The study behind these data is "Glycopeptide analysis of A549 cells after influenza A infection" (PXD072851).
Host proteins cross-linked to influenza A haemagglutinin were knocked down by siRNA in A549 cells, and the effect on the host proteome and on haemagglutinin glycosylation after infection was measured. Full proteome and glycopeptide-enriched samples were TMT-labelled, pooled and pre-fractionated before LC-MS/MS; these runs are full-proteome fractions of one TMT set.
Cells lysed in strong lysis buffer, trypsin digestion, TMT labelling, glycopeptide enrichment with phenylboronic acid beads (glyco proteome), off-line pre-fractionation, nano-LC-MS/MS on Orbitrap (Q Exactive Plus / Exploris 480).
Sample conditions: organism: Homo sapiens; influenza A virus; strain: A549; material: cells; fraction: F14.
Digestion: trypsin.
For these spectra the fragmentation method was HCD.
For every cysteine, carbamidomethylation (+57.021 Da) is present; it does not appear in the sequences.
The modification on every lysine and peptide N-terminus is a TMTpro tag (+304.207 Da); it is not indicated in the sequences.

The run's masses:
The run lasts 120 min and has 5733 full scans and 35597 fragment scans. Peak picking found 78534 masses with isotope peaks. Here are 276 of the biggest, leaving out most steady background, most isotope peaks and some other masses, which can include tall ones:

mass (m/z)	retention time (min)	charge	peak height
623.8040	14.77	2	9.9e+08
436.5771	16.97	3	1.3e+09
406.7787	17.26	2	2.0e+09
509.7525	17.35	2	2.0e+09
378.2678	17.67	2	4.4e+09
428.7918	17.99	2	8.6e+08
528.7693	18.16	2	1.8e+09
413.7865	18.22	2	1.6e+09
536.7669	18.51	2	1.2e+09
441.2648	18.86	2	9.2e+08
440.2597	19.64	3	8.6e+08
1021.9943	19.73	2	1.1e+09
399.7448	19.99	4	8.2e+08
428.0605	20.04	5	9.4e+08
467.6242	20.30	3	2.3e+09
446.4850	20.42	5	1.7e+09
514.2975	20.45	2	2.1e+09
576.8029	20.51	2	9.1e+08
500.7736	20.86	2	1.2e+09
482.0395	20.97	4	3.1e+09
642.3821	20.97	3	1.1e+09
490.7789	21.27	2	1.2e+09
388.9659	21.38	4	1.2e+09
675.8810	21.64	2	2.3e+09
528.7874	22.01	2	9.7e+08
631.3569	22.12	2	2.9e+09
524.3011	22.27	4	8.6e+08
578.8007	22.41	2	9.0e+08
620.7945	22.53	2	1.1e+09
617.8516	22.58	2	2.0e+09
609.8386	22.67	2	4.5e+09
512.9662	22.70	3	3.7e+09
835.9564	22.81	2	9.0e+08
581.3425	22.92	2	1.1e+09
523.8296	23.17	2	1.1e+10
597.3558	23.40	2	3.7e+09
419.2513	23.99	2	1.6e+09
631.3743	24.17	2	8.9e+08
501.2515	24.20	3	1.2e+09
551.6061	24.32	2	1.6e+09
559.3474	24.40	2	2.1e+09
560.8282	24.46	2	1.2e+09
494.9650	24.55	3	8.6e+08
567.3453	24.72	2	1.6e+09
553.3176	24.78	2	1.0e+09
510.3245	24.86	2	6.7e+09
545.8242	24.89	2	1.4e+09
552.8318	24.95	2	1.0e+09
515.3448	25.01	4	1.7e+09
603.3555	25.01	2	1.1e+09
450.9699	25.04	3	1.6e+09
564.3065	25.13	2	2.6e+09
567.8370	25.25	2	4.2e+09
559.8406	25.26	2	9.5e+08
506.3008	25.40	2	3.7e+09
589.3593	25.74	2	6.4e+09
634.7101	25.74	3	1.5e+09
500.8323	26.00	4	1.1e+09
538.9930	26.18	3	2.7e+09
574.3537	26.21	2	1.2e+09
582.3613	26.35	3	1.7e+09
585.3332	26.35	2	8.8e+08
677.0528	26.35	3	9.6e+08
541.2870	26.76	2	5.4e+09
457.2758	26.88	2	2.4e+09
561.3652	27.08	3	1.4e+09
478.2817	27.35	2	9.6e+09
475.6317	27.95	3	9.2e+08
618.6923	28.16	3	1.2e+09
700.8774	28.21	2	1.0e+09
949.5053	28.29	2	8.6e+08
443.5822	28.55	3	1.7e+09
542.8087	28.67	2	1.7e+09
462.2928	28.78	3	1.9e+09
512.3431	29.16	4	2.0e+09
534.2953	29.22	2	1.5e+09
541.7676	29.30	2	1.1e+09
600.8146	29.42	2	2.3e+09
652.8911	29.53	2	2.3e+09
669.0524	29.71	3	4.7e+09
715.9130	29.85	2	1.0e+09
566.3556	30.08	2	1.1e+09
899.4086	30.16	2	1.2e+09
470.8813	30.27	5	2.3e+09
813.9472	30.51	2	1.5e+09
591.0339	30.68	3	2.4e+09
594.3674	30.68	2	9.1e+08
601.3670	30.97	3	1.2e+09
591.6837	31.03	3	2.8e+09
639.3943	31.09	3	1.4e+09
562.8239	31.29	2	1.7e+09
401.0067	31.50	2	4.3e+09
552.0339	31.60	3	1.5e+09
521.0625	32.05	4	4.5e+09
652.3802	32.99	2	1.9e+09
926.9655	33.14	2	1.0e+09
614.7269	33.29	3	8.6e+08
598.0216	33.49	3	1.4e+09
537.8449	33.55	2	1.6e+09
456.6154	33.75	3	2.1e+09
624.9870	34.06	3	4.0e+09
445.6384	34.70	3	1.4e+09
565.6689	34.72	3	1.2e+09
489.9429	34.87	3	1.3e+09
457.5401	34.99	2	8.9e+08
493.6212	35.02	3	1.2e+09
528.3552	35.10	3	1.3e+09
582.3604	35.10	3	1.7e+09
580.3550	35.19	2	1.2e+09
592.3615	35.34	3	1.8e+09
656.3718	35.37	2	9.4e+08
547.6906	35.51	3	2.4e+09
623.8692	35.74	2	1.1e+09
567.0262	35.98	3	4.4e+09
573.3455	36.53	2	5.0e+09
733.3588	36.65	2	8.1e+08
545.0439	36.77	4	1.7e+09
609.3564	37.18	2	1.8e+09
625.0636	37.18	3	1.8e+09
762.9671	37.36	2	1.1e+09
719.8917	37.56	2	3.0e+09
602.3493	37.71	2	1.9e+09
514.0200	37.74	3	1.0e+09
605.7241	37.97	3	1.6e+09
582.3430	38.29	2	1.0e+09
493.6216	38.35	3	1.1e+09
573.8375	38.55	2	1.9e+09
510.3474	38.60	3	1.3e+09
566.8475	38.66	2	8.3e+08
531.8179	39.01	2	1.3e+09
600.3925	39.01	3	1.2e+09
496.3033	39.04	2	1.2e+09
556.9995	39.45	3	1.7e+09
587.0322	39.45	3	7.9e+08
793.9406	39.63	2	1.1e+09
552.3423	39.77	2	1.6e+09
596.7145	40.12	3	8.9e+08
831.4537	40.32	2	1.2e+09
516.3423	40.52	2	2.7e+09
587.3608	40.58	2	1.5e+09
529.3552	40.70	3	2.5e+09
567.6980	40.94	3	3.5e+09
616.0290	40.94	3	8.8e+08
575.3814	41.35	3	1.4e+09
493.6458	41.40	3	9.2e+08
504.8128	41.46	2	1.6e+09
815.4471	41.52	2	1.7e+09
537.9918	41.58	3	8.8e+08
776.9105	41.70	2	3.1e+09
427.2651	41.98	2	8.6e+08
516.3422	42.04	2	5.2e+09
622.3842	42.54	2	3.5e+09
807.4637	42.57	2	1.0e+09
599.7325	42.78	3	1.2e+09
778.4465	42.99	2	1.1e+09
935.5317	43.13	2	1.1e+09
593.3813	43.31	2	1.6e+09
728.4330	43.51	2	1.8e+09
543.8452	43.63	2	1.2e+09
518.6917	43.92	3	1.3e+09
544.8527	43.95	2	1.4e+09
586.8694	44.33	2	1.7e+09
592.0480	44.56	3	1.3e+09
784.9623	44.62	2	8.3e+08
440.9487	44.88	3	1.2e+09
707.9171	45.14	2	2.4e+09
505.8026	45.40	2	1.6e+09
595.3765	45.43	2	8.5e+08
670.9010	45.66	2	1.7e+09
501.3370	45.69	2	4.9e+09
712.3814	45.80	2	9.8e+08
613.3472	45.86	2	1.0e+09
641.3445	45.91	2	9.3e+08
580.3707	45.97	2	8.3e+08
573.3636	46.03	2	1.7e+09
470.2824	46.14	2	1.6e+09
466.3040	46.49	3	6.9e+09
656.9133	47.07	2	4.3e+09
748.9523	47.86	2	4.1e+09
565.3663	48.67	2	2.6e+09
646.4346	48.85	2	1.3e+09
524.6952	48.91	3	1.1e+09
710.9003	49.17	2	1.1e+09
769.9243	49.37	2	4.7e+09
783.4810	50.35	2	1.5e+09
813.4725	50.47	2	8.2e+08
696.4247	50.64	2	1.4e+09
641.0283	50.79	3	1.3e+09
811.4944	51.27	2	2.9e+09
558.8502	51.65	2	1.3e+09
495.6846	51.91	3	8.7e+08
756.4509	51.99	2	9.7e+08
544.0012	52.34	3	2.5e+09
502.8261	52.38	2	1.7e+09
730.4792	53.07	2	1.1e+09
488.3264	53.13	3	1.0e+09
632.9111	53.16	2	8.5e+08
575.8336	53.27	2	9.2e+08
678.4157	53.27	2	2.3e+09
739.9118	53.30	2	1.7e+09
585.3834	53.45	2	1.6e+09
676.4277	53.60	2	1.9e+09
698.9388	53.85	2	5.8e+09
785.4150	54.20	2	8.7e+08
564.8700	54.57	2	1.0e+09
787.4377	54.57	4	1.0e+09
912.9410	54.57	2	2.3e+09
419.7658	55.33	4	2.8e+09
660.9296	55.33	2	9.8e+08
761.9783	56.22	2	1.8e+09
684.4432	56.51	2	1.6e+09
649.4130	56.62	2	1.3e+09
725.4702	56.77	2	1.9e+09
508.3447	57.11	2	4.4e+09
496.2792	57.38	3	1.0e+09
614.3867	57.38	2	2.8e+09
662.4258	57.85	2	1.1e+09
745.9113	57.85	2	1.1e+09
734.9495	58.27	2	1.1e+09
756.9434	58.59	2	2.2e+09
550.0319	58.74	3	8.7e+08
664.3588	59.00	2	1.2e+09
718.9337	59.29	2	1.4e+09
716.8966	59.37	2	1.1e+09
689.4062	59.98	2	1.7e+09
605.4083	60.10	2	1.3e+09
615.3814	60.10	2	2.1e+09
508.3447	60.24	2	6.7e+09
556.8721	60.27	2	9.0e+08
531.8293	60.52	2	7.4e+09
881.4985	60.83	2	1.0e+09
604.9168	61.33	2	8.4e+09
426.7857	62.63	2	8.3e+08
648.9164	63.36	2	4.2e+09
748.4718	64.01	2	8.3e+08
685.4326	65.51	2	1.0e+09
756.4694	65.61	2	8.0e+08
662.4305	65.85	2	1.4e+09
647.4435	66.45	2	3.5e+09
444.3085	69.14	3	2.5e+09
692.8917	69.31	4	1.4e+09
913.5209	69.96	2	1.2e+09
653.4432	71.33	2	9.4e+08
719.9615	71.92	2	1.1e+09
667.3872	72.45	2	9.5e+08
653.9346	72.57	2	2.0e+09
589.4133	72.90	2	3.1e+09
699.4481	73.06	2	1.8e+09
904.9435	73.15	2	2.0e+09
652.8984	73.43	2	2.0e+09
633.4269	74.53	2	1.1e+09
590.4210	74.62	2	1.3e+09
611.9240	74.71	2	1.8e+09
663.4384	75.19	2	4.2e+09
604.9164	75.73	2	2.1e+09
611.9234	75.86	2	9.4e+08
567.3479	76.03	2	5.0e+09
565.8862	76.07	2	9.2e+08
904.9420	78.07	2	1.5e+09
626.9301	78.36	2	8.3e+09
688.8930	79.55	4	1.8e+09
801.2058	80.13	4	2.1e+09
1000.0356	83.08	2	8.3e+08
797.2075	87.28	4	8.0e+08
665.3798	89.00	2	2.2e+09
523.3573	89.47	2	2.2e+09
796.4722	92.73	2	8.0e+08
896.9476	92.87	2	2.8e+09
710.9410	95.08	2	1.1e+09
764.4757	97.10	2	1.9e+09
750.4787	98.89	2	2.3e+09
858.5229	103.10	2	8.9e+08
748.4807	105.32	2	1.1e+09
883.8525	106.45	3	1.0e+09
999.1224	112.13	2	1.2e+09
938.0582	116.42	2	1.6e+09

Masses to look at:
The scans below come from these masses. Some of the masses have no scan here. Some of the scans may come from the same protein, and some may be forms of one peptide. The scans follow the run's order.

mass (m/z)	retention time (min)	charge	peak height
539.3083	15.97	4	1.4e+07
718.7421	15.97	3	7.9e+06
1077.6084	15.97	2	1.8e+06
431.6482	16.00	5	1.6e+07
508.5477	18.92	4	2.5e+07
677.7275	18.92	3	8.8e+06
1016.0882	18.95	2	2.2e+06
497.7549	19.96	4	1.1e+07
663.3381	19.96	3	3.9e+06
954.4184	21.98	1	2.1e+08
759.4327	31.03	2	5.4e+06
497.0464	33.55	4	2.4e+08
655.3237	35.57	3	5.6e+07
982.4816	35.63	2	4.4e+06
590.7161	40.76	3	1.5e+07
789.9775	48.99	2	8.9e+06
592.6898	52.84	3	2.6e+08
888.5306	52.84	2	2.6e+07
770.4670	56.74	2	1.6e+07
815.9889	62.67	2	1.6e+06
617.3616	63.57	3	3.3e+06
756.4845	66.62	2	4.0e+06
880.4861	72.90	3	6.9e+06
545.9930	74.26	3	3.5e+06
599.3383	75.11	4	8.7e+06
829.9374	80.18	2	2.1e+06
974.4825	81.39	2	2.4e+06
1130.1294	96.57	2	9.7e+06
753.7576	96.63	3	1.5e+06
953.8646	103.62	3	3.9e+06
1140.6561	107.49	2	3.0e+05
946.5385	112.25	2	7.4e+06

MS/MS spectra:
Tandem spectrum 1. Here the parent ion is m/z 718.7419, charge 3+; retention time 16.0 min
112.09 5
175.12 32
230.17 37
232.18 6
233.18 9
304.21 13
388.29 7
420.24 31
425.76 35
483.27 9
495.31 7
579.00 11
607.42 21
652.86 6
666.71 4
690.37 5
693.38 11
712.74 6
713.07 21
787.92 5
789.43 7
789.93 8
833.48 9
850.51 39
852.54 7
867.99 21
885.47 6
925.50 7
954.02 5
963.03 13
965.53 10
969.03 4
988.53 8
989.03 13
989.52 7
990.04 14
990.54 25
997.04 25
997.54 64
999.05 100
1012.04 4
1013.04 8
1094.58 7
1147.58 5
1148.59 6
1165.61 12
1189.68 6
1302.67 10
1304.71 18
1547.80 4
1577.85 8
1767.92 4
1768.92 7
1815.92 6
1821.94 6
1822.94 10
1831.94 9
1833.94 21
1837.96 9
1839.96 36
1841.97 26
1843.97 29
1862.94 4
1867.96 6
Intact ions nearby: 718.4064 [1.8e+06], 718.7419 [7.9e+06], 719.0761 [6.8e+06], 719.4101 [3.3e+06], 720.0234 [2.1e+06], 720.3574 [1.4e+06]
Assignment: DKHAEDNEKR (very strong, 99%)
From: Nucleolar protein 8 (NOL8, Q76FK4)
Marked peaks: [(112.09, "imm. R-17"), (175.12, "y1"), (304.21, "y2^2"), (420.24, "b1"), (425.76, "y4^2"), (483.27, "y5^2"), (495.31, "b3^2"), (579.00, "y9^3"), (607.42, "y2"), (652.86, "b6^2"), (712.74, "parent-18^3"), (713.07, "parent-17^3"), (833.48, "y4-17"), (850.51, "y4"), (852.54, "b2"), (867.99, "y9^2"), (965.53, "y5"), (1094.58, "y6"), (1148.59, "y7-17"), (1165.61, "y7"), (1189.68, "b5"), (1302.67, "y8"), (1304.71, "b6"), (1547.80, "b8")]

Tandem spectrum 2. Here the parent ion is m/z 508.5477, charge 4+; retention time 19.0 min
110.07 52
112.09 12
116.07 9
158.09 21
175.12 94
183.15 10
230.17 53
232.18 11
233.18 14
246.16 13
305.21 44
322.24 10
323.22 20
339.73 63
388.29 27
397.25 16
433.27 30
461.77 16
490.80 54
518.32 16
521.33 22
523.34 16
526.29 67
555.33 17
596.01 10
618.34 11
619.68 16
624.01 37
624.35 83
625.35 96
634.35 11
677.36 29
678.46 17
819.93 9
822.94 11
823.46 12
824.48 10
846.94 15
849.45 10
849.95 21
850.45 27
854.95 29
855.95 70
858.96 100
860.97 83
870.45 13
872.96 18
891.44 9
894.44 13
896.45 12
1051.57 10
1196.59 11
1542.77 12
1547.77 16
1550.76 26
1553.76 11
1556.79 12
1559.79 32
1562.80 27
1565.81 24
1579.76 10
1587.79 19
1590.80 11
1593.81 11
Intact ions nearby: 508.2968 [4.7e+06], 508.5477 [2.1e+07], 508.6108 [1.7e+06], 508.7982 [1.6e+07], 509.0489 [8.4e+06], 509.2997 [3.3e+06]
Assignment: QKDEEDKAR (very strong, 99%)
From: AH receptor-interacting protein (AIP, O00170)
Marked peaks: [(112.09, "imm. R-17"), (158.09, "y1-17"), (175.12, "y1"), (246.16, "y2"), (305.21, "tag ion"), (339.73, "y3^2"), (397.25, "y4^2"), (433.27, "b1"), (461.77, "y5^2"), (490.80, "b3^2"), (526.29, "y6^2"), (555.33, "b4^2"), (596.01, "b7^3"), (677.36, "b6^2"), (678.46, "y3"), (1051.57, "y6")]

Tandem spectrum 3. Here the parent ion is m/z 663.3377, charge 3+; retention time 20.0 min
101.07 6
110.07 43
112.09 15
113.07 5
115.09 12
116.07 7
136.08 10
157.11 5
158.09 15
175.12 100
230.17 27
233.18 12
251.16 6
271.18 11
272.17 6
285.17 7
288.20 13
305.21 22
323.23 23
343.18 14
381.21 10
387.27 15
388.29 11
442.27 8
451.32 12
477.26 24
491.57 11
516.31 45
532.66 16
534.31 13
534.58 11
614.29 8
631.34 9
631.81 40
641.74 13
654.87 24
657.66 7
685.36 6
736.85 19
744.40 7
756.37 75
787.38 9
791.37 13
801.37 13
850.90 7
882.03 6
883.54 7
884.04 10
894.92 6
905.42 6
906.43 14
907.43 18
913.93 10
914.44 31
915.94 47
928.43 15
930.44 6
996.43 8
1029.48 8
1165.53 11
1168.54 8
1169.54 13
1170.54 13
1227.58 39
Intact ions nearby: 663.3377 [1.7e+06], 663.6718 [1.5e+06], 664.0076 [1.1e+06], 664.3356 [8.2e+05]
Assignment: GDGARPTTHCDEVLR (very strong, 99%)
From: TELO2-interacting protein 2 (TTI2, Q6NXR4)
Marked peaks: [(110.07, "imm. H"), (112.09, "imm. R-17"), (157.11, "y1-18"), (158.09, "y1-17"), (175.12, "y1"), (271.18, "y2-17"), (285.17, "internal-GAR"), (288.20, "y2"), (305.21, "tag ion"), (381.21, "b5^2"), (387.27, "y3"), (477.26, "b2"), (516.31, "y4"), (614.29, "y10^2"), (631.34, "y5"), (657.66, "parent-17^3"), (736.85, "b11^2"), (744.40, "b5-17"), (756.37, "y13^2"), (791.37, "y6"), (801.37, "b12^2"), (850.90, "b13^2"), (928.43, "y7"), (1029.48, "y8"), (1227.58, "y10")]

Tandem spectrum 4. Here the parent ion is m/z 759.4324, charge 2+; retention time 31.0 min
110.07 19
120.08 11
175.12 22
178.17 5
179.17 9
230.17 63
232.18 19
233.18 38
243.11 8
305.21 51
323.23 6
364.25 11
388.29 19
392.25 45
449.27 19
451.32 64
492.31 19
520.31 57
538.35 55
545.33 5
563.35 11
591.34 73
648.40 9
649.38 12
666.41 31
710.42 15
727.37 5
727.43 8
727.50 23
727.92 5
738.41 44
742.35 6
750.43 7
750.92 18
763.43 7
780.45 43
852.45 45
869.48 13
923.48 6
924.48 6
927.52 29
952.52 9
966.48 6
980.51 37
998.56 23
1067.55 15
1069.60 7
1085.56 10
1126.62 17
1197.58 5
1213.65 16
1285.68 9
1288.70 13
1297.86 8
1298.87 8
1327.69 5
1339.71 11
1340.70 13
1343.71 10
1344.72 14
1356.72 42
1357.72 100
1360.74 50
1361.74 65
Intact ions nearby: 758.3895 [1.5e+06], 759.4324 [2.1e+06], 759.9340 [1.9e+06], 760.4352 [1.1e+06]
Assignment: SGAAFNQSK (very strong, 99%)
From: Zinc finger protein 302 (ZNF302, Q9NR11)
Marked peaks: [(120.08, "imm. F"), (243.11, "internal-NQ"), (305.21, "tag ion"), (364.25, "a1"), (392.25, "b1"), (449.27, "b2"), (451.32, "y1"), (492.31, "a3"), (520.31, "b3"), (538.35, "y2"), (563.35, "a4"), (591.34, "b4"), (648.40, "y3-18"), (649.38, "y3-17"), (666.41, "y3"), (710.42, "a5"), (738.41, "b5"), (750.43, "parent-18^2"), (750.92, "parent-17^2"), (763.43, "y4-17"), (780.45, "y4"), (852.45, "b6"), (927.52, "y5"), (952.52, "a7"), (980.51, "b7"), (998.56, "y6"), (1067.55, "b8"), (1069.60, "y7"), (1126.62, "y8")]

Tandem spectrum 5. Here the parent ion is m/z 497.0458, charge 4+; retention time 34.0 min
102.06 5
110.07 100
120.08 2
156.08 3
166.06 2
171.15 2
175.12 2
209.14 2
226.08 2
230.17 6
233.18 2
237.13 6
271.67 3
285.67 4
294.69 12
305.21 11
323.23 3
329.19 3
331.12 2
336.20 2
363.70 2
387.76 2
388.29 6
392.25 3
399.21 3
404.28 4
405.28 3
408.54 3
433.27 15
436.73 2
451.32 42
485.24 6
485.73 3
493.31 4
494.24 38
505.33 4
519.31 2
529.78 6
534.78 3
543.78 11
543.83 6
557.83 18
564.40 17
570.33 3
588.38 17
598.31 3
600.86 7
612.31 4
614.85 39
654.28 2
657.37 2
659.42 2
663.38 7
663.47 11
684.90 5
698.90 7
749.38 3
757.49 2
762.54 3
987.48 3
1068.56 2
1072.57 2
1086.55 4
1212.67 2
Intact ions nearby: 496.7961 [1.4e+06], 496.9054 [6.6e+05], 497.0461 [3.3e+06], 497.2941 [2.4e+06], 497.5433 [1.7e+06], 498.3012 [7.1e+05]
Assignment: QHSSQDVHVVLK (strong, 90%)
From: NSFL1 cofactor p47 (NSFL1C, Q9UNZ2)
Marked peaks: [(110.07, "imm. H"), (209.14, "internal-VH-28"), (237.13, "internal-VH"), (285.67, "b2^2"), (305.21, "tag ion"), (329.19, "b3^2"), (331.12, "internal-SQD"), (336.20, "internal-VHV"), (363.70, "b4-18^2"), (405.28, "a1"), (408.54, "b8^3"), (433.27, "b1"), (436.73, "b5^2"), (451.32, "y1"), (485.24, "b6-18^2"), (485.73, "b6-17^2"), (494.24, "b6^2"), (534.78, "b7-18^2"), (543.78, "b7^2"), (564.40, "y2"), (570.33, "b2"), (612.31, "b8^2"), (657.37, "b3"), (663.47, "y3"), (762.54, "y4"), (987.48, "b6"), (1086.55, "b7")]

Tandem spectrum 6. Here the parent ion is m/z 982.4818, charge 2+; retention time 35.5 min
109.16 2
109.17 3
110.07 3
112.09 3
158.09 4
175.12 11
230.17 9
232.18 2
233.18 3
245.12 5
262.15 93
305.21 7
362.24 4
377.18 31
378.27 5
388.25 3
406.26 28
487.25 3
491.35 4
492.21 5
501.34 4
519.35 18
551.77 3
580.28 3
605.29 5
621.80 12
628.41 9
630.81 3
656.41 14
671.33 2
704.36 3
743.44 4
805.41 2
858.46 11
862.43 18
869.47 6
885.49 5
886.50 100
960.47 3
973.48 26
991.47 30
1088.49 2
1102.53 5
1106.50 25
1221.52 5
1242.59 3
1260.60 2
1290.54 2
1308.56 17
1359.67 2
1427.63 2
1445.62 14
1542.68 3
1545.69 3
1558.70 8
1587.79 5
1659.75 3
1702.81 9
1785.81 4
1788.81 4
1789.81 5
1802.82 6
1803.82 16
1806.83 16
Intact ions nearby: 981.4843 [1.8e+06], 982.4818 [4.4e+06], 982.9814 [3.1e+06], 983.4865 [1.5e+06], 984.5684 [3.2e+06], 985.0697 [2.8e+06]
Assignment: TLHSDDEGTVLDDSR (very strong, 99%)
From: AH receptor-interacting protein (AIP, O00170)
Marked peaks: [(110.07, "imm. H"), (112.09, "imm. R-17"), (158.09, "y1-17"), (175.12, "y1"), (245.12, "y2-17"), (262.15, "y2"), (305.21, "tag ion"), (377.18, "y3"), (378.27, "a1"), (406.26, "b1"), (491.35, "a2"), (492.21, "y4"), (501.34, "b2-18"), (519.35, "b2"), (551.77, "b7^2"), (580.28, "b8^2"), (605.29, "y5"), (621.80, "b9-18^2"), (628.41, "a3"), (630.81, "b9^2"), (656.41, "b3"), (671.33, "b10-18^2"), (704.36, "y6"), (743.44, "b4"), (805.41, "y7"), (858.46, "b5"), (862.43, "y8"), (991.47, "y9"), (1088.49, "y10-18"), (1102.53, "b7"), (1106.50, "y10"), (1221.52, "y11"), (1242.59, "b9-18"), (1260.60, "b9"), (1290.54, "y12-18"), (1308.56, "y12"), (1359.67, "b10"), (1445.62, "y13"), (1558.70, "y14"), (1587.79, "b12"), (1702.81, "b13")]

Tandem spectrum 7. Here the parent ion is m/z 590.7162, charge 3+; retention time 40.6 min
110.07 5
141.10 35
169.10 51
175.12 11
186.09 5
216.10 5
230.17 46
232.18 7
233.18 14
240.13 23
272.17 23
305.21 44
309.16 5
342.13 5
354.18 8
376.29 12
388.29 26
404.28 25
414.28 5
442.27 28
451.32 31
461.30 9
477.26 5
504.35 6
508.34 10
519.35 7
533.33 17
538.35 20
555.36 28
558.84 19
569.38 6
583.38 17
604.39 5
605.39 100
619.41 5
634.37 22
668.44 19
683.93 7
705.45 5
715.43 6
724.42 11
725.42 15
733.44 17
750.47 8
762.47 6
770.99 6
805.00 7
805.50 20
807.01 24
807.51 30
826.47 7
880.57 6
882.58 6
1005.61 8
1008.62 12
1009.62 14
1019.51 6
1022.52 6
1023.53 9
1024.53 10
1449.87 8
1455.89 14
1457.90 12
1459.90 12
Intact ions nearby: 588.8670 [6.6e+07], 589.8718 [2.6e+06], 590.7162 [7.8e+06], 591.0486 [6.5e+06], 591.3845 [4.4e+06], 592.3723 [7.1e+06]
Assignment: VETVKPGK (very strong, 99%)
From: Nucleolar protein 8 (NOL8, Q76FK4)
Marked peaks: [(305.21, "tag ion"), (376.29, "a1"), (404.28, "b1"), (451.32, "y1"), (508.34, "y2"), (519.35, "y4^2"), (533.33, "b2"), (583.38, "b5^2"), (605.39, "y3"), (619.41, "y6^2"), (634.37, "b3"), (683.93, "y7^2"), (705.45, "a4"), (715.43, "b4-18"), (733.44, "b4"), (762.47, "internal-ETVK")]

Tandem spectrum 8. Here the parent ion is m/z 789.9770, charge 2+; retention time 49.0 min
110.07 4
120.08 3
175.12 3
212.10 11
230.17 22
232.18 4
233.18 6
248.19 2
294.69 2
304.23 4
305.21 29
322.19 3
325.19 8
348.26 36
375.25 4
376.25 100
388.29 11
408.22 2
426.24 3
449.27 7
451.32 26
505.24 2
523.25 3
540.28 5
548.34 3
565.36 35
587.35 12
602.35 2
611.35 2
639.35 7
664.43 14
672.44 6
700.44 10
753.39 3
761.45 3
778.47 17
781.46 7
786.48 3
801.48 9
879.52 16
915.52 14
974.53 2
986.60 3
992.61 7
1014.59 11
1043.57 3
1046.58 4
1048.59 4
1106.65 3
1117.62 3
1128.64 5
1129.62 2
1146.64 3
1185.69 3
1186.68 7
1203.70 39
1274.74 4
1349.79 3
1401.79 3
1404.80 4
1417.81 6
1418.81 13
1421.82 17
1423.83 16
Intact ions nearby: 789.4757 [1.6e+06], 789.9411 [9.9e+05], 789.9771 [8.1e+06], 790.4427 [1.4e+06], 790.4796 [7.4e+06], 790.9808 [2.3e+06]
Assignment: APNLTNVNK (very strong, 99%)
From: DNA ligase 4 (LIG4, P49917)
Marked peaks: [(212.10, "internal-PN"), (305.21, "tag ion"), (325.19, "internal-PNL"), (348.26, "a1"), (376.25, "b1"), (426.24, "internal-PNLT"), (451.32, "y1"), (540.28, "internal-PNLTN"), (548.34, "y2-17"), (565.36, "y2"), (587.35, "b3"), (602.35, "y8^2"), (639.35, "internal-PNLTNV"), (664.43, "y3"), (761.45, "y4-17"), (778.47, "y4"), (781.46, "parent-17^2"), (801.48, "b5"), (879.52, "y5"), (915.52, "b6"), (986.60, "a7"), (992.61, "y6"), (1014.59, "b7"), (1106.65, "y7"), (1128.64, "b8"), (1185.69, "y8-18"), (1186.68, "y8-17"), (1203.70, "y8")]

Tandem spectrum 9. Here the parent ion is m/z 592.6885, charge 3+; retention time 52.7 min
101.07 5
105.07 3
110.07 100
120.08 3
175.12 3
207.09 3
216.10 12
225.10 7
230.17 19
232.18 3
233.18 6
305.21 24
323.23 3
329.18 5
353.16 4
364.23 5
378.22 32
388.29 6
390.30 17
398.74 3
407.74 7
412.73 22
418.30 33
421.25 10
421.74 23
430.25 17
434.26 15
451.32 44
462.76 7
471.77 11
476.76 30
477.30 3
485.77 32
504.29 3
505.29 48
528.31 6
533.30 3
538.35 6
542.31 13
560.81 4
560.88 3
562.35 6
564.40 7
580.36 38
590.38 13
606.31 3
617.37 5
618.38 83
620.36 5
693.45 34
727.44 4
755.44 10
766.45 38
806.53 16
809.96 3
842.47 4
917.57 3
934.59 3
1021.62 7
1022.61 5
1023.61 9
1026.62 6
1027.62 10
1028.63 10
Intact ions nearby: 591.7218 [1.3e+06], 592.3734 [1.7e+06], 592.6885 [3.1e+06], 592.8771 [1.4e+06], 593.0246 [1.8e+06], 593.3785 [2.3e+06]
Assignment: EAIHSQLLEK (very strong, 99%)
From: Prefoldin subunit 1 (PFDN1, O60925)
Marked peaks: [(101.07, "imm. Q"), (110.07, "imm. H"), (207.09, "internal-HS-18"), (216.10, "internal-SQ"), (225.10, "internal-HS"), (305.21, "tag ion"), (329.18, "internal-SQL"), (353.16, "internal-HSQ"), (378.22, "b4^2"), (412.73, "b5-18^2"), (421.74, "b5^2"), (434.26, "b1"), (451.32, "y1"), (476.76, "b6-18^2"), (477.30, "a2"), (485.77, "b6^2"), (505.29, "b2"), (533.30, "b7-18^2"), (542.31, "b7^2"), (562.35, "y2-18"), (580.36, "y2"), (590.38, "a3"), (618.38, "b3"), (693.45, "y3"), (727.44, "a4"), (755.44, "b4"), (806.53, "y4"), (842.47, "b5"), (917.57, "y5-17"), (934.59, "y5"), (1021.62, "y6")]

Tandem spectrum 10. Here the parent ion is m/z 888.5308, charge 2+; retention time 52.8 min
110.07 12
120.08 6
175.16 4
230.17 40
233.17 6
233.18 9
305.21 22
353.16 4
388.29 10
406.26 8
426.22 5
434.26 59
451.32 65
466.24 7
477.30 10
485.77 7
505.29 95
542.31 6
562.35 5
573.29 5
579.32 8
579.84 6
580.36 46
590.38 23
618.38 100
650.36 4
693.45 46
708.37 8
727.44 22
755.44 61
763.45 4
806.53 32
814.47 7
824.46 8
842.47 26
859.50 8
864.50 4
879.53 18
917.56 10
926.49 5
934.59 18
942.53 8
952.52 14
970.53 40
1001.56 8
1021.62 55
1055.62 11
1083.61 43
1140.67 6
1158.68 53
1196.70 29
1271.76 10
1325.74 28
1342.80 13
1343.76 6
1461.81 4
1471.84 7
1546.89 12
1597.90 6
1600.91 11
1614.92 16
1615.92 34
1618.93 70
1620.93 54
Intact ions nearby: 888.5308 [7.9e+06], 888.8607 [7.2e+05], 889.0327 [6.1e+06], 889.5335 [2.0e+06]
The same neutral mass as scan 9, at another charge and at about the same time. Recurring here: that scan's b6^2, b7^2, y1, y2, y3, y4, y5 and y6.
Assignment: EAIHSQLLEK (very strong, 99%)
From: Prefoldin subunit 1 (PFDN1, O60925)
Marked peaks: [(110.07, "imm. H"), (305.21, "tag ion"), (353.16, "internal-HSQ"), (406.26, "a1"), (434.26, "b1"), (451.32, "y1"), (466.24, "internal-IHSQ"), (477.30, "a2"), (485.77, "b6^2"), (505.29, "b2"), (542.31, "b7^2"), (562.35, "y2-18"), (579.84, "y7^2"), (580.36, "y2"), (590.38, "a3"), (618.38, "b3"), (693.45, "y3"), (727.44, "a4"), (755.44, "b4"), (806.53, "y4"), (814.47, "a5"), (824.46, "b5-18"), (842.47, "b5"), (879.53, "parent-18^2"), (917.56, "y5-17"), (934.59, "y5"), (942.53, "a6"), (952.52, "b6-18"), (970.53, "b6"), (1021.62, "y6"), (1055.62, "a7"), (1083.61, "b7"), (1140.67, "y7-18"), (1158.68, "y7"), (1196.70, "b8"), (1271.76, "y8"), (1325.74, "b9"), (1342.80, "y9")]

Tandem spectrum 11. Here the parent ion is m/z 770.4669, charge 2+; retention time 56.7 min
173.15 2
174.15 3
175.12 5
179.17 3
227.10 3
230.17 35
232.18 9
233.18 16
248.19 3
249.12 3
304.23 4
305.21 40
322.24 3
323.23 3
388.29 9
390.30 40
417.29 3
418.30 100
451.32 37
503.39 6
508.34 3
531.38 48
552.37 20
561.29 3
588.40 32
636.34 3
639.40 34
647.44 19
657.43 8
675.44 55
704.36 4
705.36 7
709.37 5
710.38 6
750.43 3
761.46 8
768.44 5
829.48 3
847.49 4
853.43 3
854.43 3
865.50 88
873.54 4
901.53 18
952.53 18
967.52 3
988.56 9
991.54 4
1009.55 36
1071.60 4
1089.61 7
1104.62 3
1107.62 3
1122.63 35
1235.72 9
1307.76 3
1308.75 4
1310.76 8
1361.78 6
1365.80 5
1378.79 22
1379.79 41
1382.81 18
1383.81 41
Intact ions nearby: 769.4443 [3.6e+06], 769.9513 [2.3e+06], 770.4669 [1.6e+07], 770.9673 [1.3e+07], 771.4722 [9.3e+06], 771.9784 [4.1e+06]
Assignment: LLGSPESTK (very strong, 99%)
From: Man(5)GlcNAc(2)-PP-dolichol translocation protein RFT1 (RFT1, Q96AA3)
Marked peaks: [(227.10, "internal-PE"), (305.21, "tag ion"), (390.30, "a1"), (418.30, "b1"), (451.32, "y1"), (503.39, "a2"), (531.38, "b2"), (552.37, "y2"), (588.40, "b3"), (639.40, "y3"), (647.44, "a4"), (657.43, "b4-18"), (675.44, "b4"), (750.43, "y4-18"), (761.46, "parent-18^2"), (768.44, "y4"), (847.49, "y5-18"), (865.50, "y5"), (873.54, "a6"), (901.53, "b6"), (952.53, "y6"), (988.56, "b7"), (991.54, "y7-18"), (1009.55, "y7"), (1071.60, "b8-18"), (1089.61, "b8"), (1104.62, "y8-18"), (1122.63, "y8")]

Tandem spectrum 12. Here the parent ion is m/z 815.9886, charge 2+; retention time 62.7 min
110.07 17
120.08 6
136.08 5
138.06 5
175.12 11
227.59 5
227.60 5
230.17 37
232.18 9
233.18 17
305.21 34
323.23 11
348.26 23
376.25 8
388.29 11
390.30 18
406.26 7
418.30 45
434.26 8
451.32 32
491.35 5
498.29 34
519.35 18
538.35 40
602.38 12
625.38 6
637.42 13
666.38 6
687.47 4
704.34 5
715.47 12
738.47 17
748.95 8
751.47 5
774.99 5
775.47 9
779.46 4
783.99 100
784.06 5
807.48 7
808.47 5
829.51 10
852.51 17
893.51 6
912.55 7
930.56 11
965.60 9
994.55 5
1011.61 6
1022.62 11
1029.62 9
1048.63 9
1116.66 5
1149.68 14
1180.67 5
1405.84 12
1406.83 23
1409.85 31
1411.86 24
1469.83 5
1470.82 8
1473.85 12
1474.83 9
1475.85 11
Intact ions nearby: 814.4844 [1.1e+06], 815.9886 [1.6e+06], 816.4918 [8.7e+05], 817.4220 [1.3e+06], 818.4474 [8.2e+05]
Assignment: LTM[+15.9949]LNTVSK (very strong, 99%)
From: Endophilin-A2 (SH3GL1, Q99961)
Marked peaks: [(305.21, "tag ion"), (390.30, "a1"), (418.30, "b1"), (451.32, "y1"), (491.35, "a2"), (519.35, "b2"), (538.35, "y2"), (602.38, "b3-64"), (637.42, "y3"), (666.38, "b3"), (715.47, "b4-64"), (738.47, "y4"), (751.47, "a4"), (779.46, "b4"), (783.99, "parent-64^2"), (807.48, "parent-17^2"), (829.51, "b5-64"), (852.51, "y5"), (893.51, "b5"), (930.56, "b6-64"), (965.60, "y6"), (994.55, "b6"), (1029.62, "b7-64"), (1048.63, "y7-64"), (1116.66, "b8-64"), (1149.68, "y8-64"), (1180.67, "b8")]

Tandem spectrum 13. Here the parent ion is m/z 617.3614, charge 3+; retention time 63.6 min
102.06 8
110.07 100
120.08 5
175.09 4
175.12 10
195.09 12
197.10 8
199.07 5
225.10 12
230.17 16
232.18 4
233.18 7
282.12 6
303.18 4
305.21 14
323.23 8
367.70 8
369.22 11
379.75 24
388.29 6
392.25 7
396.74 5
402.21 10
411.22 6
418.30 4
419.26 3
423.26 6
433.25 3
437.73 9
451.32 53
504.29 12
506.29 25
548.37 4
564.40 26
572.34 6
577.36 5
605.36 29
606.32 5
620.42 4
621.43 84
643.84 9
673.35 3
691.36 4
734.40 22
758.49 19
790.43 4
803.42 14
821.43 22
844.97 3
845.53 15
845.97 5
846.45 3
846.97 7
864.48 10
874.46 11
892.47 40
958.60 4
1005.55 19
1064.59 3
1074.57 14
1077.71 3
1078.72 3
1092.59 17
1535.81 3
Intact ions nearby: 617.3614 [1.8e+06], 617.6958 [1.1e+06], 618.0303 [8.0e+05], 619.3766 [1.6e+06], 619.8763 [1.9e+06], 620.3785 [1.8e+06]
Assignment: SNVESALSHGLK (very strong, 99%)
From: Nucleolar protein 8 (NOL8, Q76FK4)
Marked peaks: [(102.06, "imm. E"), (110.07, "imm. H"), (195.09, "internal-HG"), (197.10, "internal-SH-28"), (225.10, "internal-SH"), (282.12, "internal-SHG"), (305.21, "tag ion"), (379.75, "y4^2"), (392.25, "b1"), (423.26, "y5^2"), (451.32, "y1"), (506.29, "b2"), (564.40, "y2"), (577.36, "a3"), (605.36, "b3"), (606.32, "b9-18^2"), (621.43, "y3"), (643.84, "b10^2"), (734.40, "b4"), (758.49, "y4"), (803.42, "b5-18"), (821.43, "b5"), (864.48, "a6"), (874.46, "b6-18"), (892.47, "b6"), (958.60, "y6"), (1005.55, "b7"), (1064.59, "a8"), (1074.57, "b8-18"), (1092.59, "b8")]

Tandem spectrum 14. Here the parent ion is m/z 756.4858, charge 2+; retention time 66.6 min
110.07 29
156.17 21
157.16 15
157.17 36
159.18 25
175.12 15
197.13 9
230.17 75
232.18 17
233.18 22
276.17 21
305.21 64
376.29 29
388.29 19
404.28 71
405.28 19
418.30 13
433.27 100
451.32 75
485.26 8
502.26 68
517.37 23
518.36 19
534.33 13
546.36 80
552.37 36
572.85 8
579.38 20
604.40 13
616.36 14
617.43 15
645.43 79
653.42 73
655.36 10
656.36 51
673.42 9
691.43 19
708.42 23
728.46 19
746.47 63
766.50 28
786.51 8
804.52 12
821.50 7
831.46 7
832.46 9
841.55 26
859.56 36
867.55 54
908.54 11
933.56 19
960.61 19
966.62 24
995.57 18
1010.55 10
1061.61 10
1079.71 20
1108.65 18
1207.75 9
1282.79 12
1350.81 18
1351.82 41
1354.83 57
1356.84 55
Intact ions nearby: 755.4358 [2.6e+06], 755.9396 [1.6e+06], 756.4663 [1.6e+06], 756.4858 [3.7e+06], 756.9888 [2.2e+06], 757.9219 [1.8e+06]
Assignment: QLVTITTK (very strong, 99%)
From: ARF GTPase-activating protein GIT2 (GIT2, Q14161)
Marked peaks: [(305.21, "tag ion"), (405.28, "a1"), (433.27, "b1"), (451.32, "y1"), (518.36, "a2"), (546.36, "b2"), (552.37, "y2"), (617.43, "a3"), (645.43, "b3"), (653.42, "y3"), (728.46, "b4-18"), (746.47, "b4"), (766.50, "y4"), (841.55, "b5-18"), (859.56, "b5"), (867.55, "y5"), (960.61, "b6"), (966.62, "y6"), (1079.71, "y7")]
Likely interfering peptide: VISSIEQK, charge 2, m/z 756.47; its peaks: b2 517.37, y2 579.38, b3 604.40, b4 691.43, y3 708.42, b5 804.52, y4 821.50, y5 908.54, b6 933.56, y6 995.57, b7 1061.61, y7 1108.65

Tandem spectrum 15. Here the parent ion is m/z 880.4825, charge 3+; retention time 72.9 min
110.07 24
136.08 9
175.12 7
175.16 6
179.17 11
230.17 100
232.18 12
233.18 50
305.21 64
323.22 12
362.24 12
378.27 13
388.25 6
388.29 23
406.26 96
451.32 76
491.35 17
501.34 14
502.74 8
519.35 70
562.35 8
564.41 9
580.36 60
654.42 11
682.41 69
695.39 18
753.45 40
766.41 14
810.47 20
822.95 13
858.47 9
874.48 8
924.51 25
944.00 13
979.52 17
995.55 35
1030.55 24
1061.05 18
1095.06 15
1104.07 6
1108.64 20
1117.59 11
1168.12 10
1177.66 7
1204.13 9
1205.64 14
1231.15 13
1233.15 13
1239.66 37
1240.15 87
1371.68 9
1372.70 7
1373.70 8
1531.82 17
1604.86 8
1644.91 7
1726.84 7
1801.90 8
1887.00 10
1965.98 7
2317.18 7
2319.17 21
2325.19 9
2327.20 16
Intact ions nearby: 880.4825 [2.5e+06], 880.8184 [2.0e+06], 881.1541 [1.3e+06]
Assignment: TIQQVNDLLDSIASNNSAK (weak, 40%)
From: DNA ligase 4 (LIG4, P49917), if the peptide is right
Marked peaks: [(305.21, "tag ion"), (378.27, "a1"), (406.26, "b1"), (451.32, "y1"), (491.35, "a2"), (501.34, "b2-18"), (519.35, "b2"), (874.48, "parent-18^3"), (924.51, "y6"), (995.55, "y7"), (1061.05, "y17^2"), (1108.64, "y8"), (1117.59, "y18^2"), (1177.66, "y9-18"), (1531.82, "b11"), (1644.91, "b12")]

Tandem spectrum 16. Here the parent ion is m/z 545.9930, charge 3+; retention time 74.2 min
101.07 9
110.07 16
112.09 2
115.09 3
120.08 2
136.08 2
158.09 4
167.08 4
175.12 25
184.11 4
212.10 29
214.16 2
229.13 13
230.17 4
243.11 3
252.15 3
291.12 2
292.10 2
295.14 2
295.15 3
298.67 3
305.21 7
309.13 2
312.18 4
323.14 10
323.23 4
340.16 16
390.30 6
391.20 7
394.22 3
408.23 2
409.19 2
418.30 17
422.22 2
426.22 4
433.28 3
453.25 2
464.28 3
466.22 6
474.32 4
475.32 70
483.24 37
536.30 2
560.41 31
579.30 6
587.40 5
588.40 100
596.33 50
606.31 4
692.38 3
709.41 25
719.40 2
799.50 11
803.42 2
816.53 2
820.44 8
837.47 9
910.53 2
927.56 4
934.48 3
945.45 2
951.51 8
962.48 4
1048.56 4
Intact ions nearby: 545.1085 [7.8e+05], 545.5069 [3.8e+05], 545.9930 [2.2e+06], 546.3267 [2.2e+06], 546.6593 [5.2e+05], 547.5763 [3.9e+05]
Assignment: LGLPNQLLGNHR (very strong, 99%)
From: X-linked retinitis pigmentosa GTPase regulator (RPGR, Q92834)
Marked peaks: [(101.07, "imm. Q"), (110.07, "imm. H"), (112.09, "imm. R-17"), (158.09, "y1-17"), (175.12, "y1"), (184.11, "internal-PN-28"), (212.10, "internal-PN"), (243.11, "internal-NQ"), (295.15, "y2-17"), (298.67, "y5^2"), (305.21, "tag ion"), (309.13, "internal-GNH"), (312.18, "y2"), (340.16, "internal-PNQ"), (390.30, "a1"), (409.19, "y3-17"), (418.30, "b1"), (422.22, "internal-LGNH"), (426.22, "y3"), (453.25, "internal-LPNQ"), (466.22, "y4-17"), (475.32, "b2"), (483.24, "y4"), (560.41, "a3"), (579.30, "y5-17"), (588.40, "b3"), (596.33, "y5"), (692.38, "y6-17"), (709.41, "y6"), (799.50, "b5"), (820.44, "y7-17"), (837.47, "y7"), (910.53, "b6-17"), (927.56, "b6"), (934.48, "y8-17"), (951.51, "y8"), (1048.56, "y9")]

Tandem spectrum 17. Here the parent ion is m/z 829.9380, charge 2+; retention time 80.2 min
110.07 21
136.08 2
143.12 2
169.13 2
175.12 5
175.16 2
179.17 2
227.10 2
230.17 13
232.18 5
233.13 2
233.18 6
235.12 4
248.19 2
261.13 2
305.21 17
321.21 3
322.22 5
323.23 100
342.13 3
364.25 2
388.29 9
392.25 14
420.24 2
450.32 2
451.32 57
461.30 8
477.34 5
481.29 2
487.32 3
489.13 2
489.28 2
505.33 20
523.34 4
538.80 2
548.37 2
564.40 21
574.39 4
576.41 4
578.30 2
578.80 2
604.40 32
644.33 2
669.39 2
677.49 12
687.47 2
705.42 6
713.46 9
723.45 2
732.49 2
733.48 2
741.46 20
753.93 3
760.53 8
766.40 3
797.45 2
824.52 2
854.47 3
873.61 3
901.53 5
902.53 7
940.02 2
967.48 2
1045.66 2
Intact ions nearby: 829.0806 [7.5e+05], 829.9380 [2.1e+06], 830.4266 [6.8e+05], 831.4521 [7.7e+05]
Assignment: unknown

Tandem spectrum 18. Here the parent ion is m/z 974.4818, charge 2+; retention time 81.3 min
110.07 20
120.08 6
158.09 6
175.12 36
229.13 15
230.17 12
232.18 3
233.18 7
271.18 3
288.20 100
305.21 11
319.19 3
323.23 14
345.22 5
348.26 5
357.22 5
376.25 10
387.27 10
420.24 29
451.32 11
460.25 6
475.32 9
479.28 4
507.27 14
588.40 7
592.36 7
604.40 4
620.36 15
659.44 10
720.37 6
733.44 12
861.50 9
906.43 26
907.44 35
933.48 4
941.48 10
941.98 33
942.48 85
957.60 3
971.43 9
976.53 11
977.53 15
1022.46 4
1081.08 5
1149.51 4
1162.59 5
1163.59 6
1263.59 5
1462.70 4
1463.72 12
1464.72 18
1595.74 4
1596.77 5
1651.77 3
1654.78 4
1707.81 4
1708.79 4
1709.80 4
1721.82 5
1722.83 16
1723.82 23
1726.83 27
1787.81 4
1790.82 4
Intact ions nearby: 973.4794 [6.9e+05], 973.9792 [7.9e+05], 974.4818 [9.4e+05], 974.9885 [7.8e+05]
Assignment: no confident match
Seems to contain ions of: DSLLQDGEFSM[+15.9949]DLR, charge 2, m/z 973.48; its peaks: y1 175.12, y2 288.20, b2 507.27, b3 620.36, b4 733.44, b5 861.50, b6 976.53, b8 1162.59

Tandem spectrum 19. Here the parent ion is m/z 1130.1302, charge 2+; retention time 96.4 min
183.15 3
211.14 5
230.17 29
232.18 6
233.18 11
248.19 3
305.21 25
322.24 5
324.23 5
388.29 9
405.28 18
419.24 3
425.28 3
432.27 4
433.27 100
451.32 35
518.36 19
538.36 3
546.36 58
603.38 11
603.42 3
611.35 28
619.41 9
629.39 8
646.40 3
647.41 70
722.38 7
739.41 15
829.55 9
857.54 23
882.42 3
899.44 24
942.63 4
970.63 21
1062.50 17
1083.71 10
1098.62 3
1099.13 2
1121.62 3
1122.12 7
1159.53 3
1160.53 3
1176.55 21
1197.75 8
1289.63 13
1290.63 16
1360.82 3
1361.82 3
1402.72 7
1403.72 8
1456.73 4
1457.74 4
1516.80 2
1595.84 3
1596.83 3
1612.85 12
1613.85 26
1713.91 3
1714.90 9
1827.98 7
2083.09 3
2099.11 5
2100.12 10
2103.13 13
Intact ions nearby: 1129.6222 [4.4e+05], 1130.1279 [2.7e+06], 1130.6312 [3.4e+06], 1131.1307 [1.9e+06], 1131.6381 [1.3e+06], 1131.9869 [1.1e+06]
Assignment: QITPLLLNYCQCK (very strong, 99%)
From: AH receptor-interacting protein (AIP, O00170)
Marked peaks: [(183.15, "internal-PL-28"), (211.14, "internal-PL"), (305.21, "tag ion"), (324.23, "internal-PLL"), (405.28, "a1"), (425.28, "internal-ITPL"), (433.27, "b1"), (451.32, "y1"), (518.36, "a2"), (546.36, "b2"), (611.35, "y2"), (619.41, "a3"), (629.39, "b3-18"), (647.41, "b3"), (722.38, "y3-17"), (739.41, "y3"), (829.55, "a5"), (857.54, "b5"), (882.42, "y4-17"), (899.44, "y4"), (942.63, "a6"), (970.63, "b6"), (1062.50, "y5"), (1083.71, "b7"), (1121.62, "parent-17^2"), (1159.53, "y6-17"), (1160.53, "y6-17 iso1"), (1176.55, "y6"), (1197.75, "b8"), (1289.63, "y7"), (1290.63, "y7 iso1"), (1360.82, "b9"), (1361.82, "b9 iso1"), (1402.72, "y8"), (1403.72, "y8 iso1"), (1612.85, "y10"), (1713.91, "y11")]

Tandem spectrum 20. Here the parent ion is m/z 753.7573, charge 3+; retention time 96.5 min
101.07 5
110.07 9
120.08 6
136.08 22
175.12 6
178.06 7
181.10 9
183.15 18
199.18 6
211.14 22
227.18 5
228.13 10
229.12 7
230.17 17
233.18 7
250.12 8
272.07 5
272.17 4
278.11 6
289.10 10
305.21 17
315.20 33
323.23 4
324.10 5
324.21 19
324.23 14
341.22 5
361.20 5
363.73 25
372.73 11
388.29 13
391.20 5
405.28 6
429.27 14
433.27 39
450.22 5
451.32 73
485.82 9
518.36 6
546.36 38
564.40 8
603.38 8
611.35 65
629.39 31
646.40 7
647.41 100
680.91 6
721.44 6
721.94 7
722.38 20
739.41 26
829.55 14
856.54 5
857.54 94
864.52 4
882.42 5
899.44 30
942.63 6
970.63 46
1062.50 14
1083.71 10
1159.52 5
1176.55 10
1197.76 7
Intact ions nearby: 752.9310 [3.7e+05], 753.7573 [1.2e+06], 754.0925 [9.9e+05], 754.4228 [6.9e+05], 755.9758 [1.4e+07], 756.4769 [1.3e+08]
Same neutral mass as scan 19, at another charge and at about the same time. Shared peaks include that scan's b7, b8, y1, y2, y3, y4, y5 and y6.
Assignment: QITPLLLNYCQCK (very strong, 99%)
From: AH receptor-interacting protein (AIP, O00170)
Marked peaks: [(101.07, "imm. Q"), (136.08, "imm. Y"), (183.15, "internal-PL-28"), (199.18, "internal-LL-28"), (211.14, "internal-PL"), (227.18, "internal-LL"), (228.13, "internal-LN"), (250.12, "internal-NY-28"), (278.11, "internal-NY"), (289.10, "internal-CQ"), (305.21, "tag ion"), (324.10, "internal-YC"), (324.23, "internal-PLL"), (341.22, "internal-LLN"), (391.20, "internal-LNY"), (405.28, "a1"), (433.27, "b1"), (450.22, "y4^2"), (451.32, "y1"), (518.36, "a2"), (546.36, "b2"), (611.35, "y2"), (629.39, "b3-18"), (647.41, "b3"), (722.38, "y3-17"), (739.41, "y3"), (829.55, "a5"), (857.54, "b5"), (882.42, "y4-17"), (899.44, "y4"), (942.63, "a6"), (970.63, "b6"), (1062.50, "y5"), (1083.71, "b7"), (1159.52, "y6-17"), (1176.55, "y6"), (1197.76, "b8")]

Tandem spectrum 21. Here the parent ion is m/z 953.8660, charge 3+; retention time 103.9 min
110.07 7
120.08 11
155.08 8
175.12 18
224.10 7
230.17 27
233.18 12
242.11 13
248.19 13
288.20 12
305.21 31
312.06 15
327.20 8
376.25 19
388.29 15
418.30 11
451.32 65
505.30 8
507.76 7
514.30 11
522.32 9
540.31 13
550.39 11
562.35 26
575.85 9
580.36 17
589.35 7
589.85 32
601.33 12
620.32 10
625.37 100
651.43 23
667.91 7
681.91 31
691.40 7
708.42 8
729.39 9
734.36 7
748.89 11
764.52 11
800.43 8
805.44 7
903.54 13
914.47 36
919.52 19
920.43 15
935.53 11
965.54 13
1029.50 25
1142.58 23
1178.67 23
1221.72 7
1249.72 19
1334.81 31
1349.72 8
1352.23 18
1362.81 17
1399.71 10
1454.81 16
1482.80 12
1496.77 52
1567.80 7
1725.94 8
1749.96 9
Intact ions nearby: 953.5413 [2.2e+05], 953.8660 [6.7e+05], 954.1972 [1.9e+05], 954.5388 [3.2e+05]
Assignment: GRPYTLSVALPGSILDNAQSPELR as its M+1 isotope (very strong, 99%)
From: 28S rRNA (uridine-N(3))-methyltransferase (SPOUT1, Q5T280)
Marked peaks: [(155.08, "internal-PG"), (175.12, "y1"), (224.10, "internal-PGS-18"), (242.11, "internal-PGS"), (288.20, "y2"), (305.21, "tag ion"), (514.30, "y4"), (540.31, "b7^2"), (589.85, "b8^2"), (601.33, "y5"), (625.37, "b9^2"), (681.91, "b10^2"), (729.39, "y6"), (748.89, "y14^2"), (800.43, "y7"), (805.44, "y15^2"), (914.47, "y8"), (1029.50, "y9"), (1142.58, "y10"), (1221.72, "a9"), (1249.72, "b9"), (1334.81, "a10"), (1362.81, "b10"), (1496.77, "y14")]

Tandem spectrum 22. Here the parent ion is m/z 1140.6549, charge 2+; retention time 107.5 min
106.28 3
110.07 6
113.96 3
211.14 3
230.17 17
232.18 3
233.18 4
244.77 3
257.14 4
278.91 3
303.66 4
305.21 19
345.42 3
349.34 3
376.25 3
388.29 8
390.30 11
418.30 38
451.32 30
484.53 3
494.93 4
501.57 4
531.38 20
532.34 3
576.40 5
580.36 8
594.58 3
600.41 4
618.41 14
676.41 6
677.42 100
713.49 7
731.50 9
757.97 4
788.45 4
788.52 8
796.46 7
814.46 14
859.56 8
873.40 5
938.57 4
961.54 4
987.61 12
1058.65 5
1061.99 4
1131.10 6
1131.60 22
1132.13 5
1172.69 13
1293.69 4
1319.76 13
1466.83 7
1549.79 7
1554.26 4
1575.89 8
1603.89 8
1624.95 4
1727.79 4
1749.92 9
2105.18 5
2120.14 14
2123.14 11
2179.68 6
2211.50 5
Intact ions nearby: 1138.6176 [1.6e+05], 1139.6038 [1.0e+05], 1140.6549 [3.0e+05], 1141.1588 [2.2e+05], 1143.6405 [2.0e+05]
Assignment: LLSLGAQANFFHPEK (very strong, 99%)
From: ARF GTPase-activating protein GIT2 (GIT2, Q14161) (or a close relative)
Marked peaks: [(110.07, "imm. H"), (305.21, "tag ion"), (390.30, "a1"), (418.30, "b1"), (451.32, "y1"), (531.38, "b2"), (580.36, "y2"), (600.41, "b3-18"), (618.41, "b3"), (677.42, "y3"), (713.49, "b4-18"), (731.50, "b4"), (788.52, "b5"), (796.46, "y4-18"), (859.56, "b6"), (961.54, "y5"), (987.61, "b7"), (1058.65, "b8"), (1132.13, "parent-17^2"), (1172.69, "b9"), (1293.69, "y8"), (1319.76, "b10"), (1466.83, "b11"), (1549.79, "y11"), (1575.89, "a12"), (1603.89, "b12"), (1749.92, "y13")]

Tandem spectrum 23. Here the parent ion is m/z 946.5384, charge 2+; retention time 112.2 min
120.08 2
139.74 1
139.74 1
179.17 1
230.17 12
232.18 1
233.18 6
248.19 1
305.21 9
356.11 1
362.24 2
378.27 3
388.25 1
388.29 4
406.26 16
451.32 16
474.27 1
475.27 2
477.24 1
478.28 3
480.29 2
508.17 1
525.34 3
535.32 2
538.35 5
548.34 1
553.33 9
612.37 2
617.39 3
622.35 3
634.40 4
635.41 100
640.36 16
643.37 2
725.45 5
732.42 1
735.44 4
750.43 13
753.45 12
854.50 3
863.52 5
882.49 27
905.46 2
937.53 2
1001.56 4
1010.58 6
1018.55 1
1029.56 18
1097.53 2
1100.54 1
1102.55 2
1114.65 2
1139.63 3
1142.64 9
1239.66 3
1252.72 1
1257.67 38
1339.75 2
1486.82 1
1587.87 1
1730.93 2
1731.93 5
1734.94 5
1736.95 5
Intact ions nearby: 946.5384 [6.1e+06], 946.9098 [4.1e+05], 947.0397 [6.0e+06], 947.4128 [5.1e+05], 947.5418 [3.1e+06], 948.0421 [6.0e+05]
Assignment: TFSLEFLDPSK (very strong, 99%)
From: Lysosomal phospholipase A and acyltransferase (PLA2G15, Q8NCC3)
Marked peaks: [(120.08, "imm. F"), (305.21, "tag ion"), (378.27, "a1"), (406.26, "b1"), (451.32, "y1"), (477.24, "internal-FSLE"), (525.34, "a2"), (535.32, "b2-18"), (538.35, "y2"), (553.33, "b2"), (612.37, "a3"), (617.39, "y3-18"), (622.35, "b3-18"), (635.41, "y3"), (640.36, "b3"), (725.45, "a4"), (732.42, "y4-18"), (735.44, "b4-18"), (750.43, "y4"), (753.45, "b4"), (854.50, "a5"), (863.52, "y5"), (882.49, "b5"), (937.53, "parent-18^2"), (1001.56, "a6"), (1010.58, "y6"), (1029.56, "b6"), (1114.65, "a7"), (1139.63, "y7"), (1142.64, "b7"), (1239.66, "b8-18"), (1252.72, "y8"), (1257.67, "b8"), (1339.75, "y9"), (1486.82, "y10")]

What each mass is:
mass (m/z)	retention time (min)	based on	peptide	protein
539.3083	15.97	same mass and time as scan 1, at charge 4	DKHAEDNEKR	NOL8
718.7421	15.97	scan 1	DKHAEDNEKR	NOL8
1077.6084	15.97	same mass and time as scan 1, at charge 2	DKHAEDNEKR	NOL8
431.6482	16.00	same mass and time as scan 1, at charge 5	DKHAEDNEKR	NOL8
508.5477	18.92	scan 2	QKDEEDKAR	AIP
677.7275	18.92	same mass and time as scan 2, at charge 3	QKDEEDKAR	AIP
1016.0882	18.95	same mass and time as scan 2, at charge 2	QKDEEDKAR	AIP
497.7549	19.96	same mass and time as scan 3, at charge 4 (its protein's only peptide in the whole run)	GDGARPTTHCDEVLR	TTI2 (rests on one peptide)
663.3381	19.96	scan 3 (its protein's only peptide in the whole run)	GDGARPTTHCDEVLR	TTI2 (rests on one peptide)
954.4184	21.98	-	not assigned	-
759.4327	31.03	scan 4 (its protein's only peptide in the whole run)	SGAAFNQSK	ZNF302 (rests on one peptide)
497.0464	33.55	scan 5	QHSSQDVHVVLK	NSFL1C
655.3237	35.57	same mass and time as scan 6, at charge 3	TLHSDDEGTVLDDSR	AIP
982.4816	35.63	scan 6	TLHSDDEGTVLDDSR	AIP
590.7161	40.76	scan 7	VETVKPGK	NOL8
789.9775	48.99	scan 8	APNLTNVNK	LIG4
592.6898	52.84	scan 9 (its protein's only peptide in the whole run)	EAIHSQLLEK	PFDN1 (rests on one peptide)
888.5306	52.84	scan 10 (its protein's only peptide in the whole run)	EAIHSQLLEK	PFDN1 (rests on one peptide)
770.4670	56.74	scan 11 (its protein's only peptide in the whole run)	LLGSPESTK	RFT1 (rests on one peptide)
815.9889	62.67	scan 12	LTM[+15.9949]LNTVSK	SH3GL1
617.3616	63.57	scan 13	SNVESALSHGLK	NOL8
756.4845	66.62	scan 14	QLVTITTK	GIT2
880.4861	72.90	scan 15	TIQQVNDLLDSIASNNSAK (only a guess)	LIG4, if the peptide is right
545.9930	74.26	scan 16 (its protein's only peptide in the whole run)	LGLPNQLLGNHR	RPGR (rests on one peptide)
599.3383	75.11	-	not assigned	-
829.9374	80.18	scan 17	not assigned	-
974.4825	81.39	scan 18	not assigned	-
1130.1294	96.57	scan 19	QITPLLLNYCQCK	AIP
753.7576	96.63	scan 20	QITPLLLNYCQCK	AIP
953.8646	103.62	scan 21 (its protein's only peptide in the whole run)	GRPYTLSVALPGSILDNAQSPELR as its M+1 isotope	SPOUT1 (rests on one peptide)
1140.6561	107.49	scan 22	LLSLGAQANFFHPEK	GIT2 (or a close relative)
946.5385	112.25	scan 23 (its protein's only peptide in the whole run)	TFSLEFLDPSK	PLA2G15 (rests on one peptide)

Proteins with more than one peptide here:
- Scans 1, 7 and 13: 3 peptides of Nucleolar protein 8 (NOL8, Q76FK4). These scans cover residues 432-443, 752-761 and 1063-1070 of its 1167 residues.
- Scans 2, 6, 19 and 20: 3 peptides of AH receptor-interacting protein (AIP, O00170). These scans cover residues 40-54, 229-241 and 315-323 of its 330 residues.
- Scans 14 and 22: 2 peptides of ARF GTPase-activating protein GIT2 (GIT2, Q14161). These scans cover residues 152-166 and 748-755 of its 759 residues. 1 of the peptides could also come from a close relative.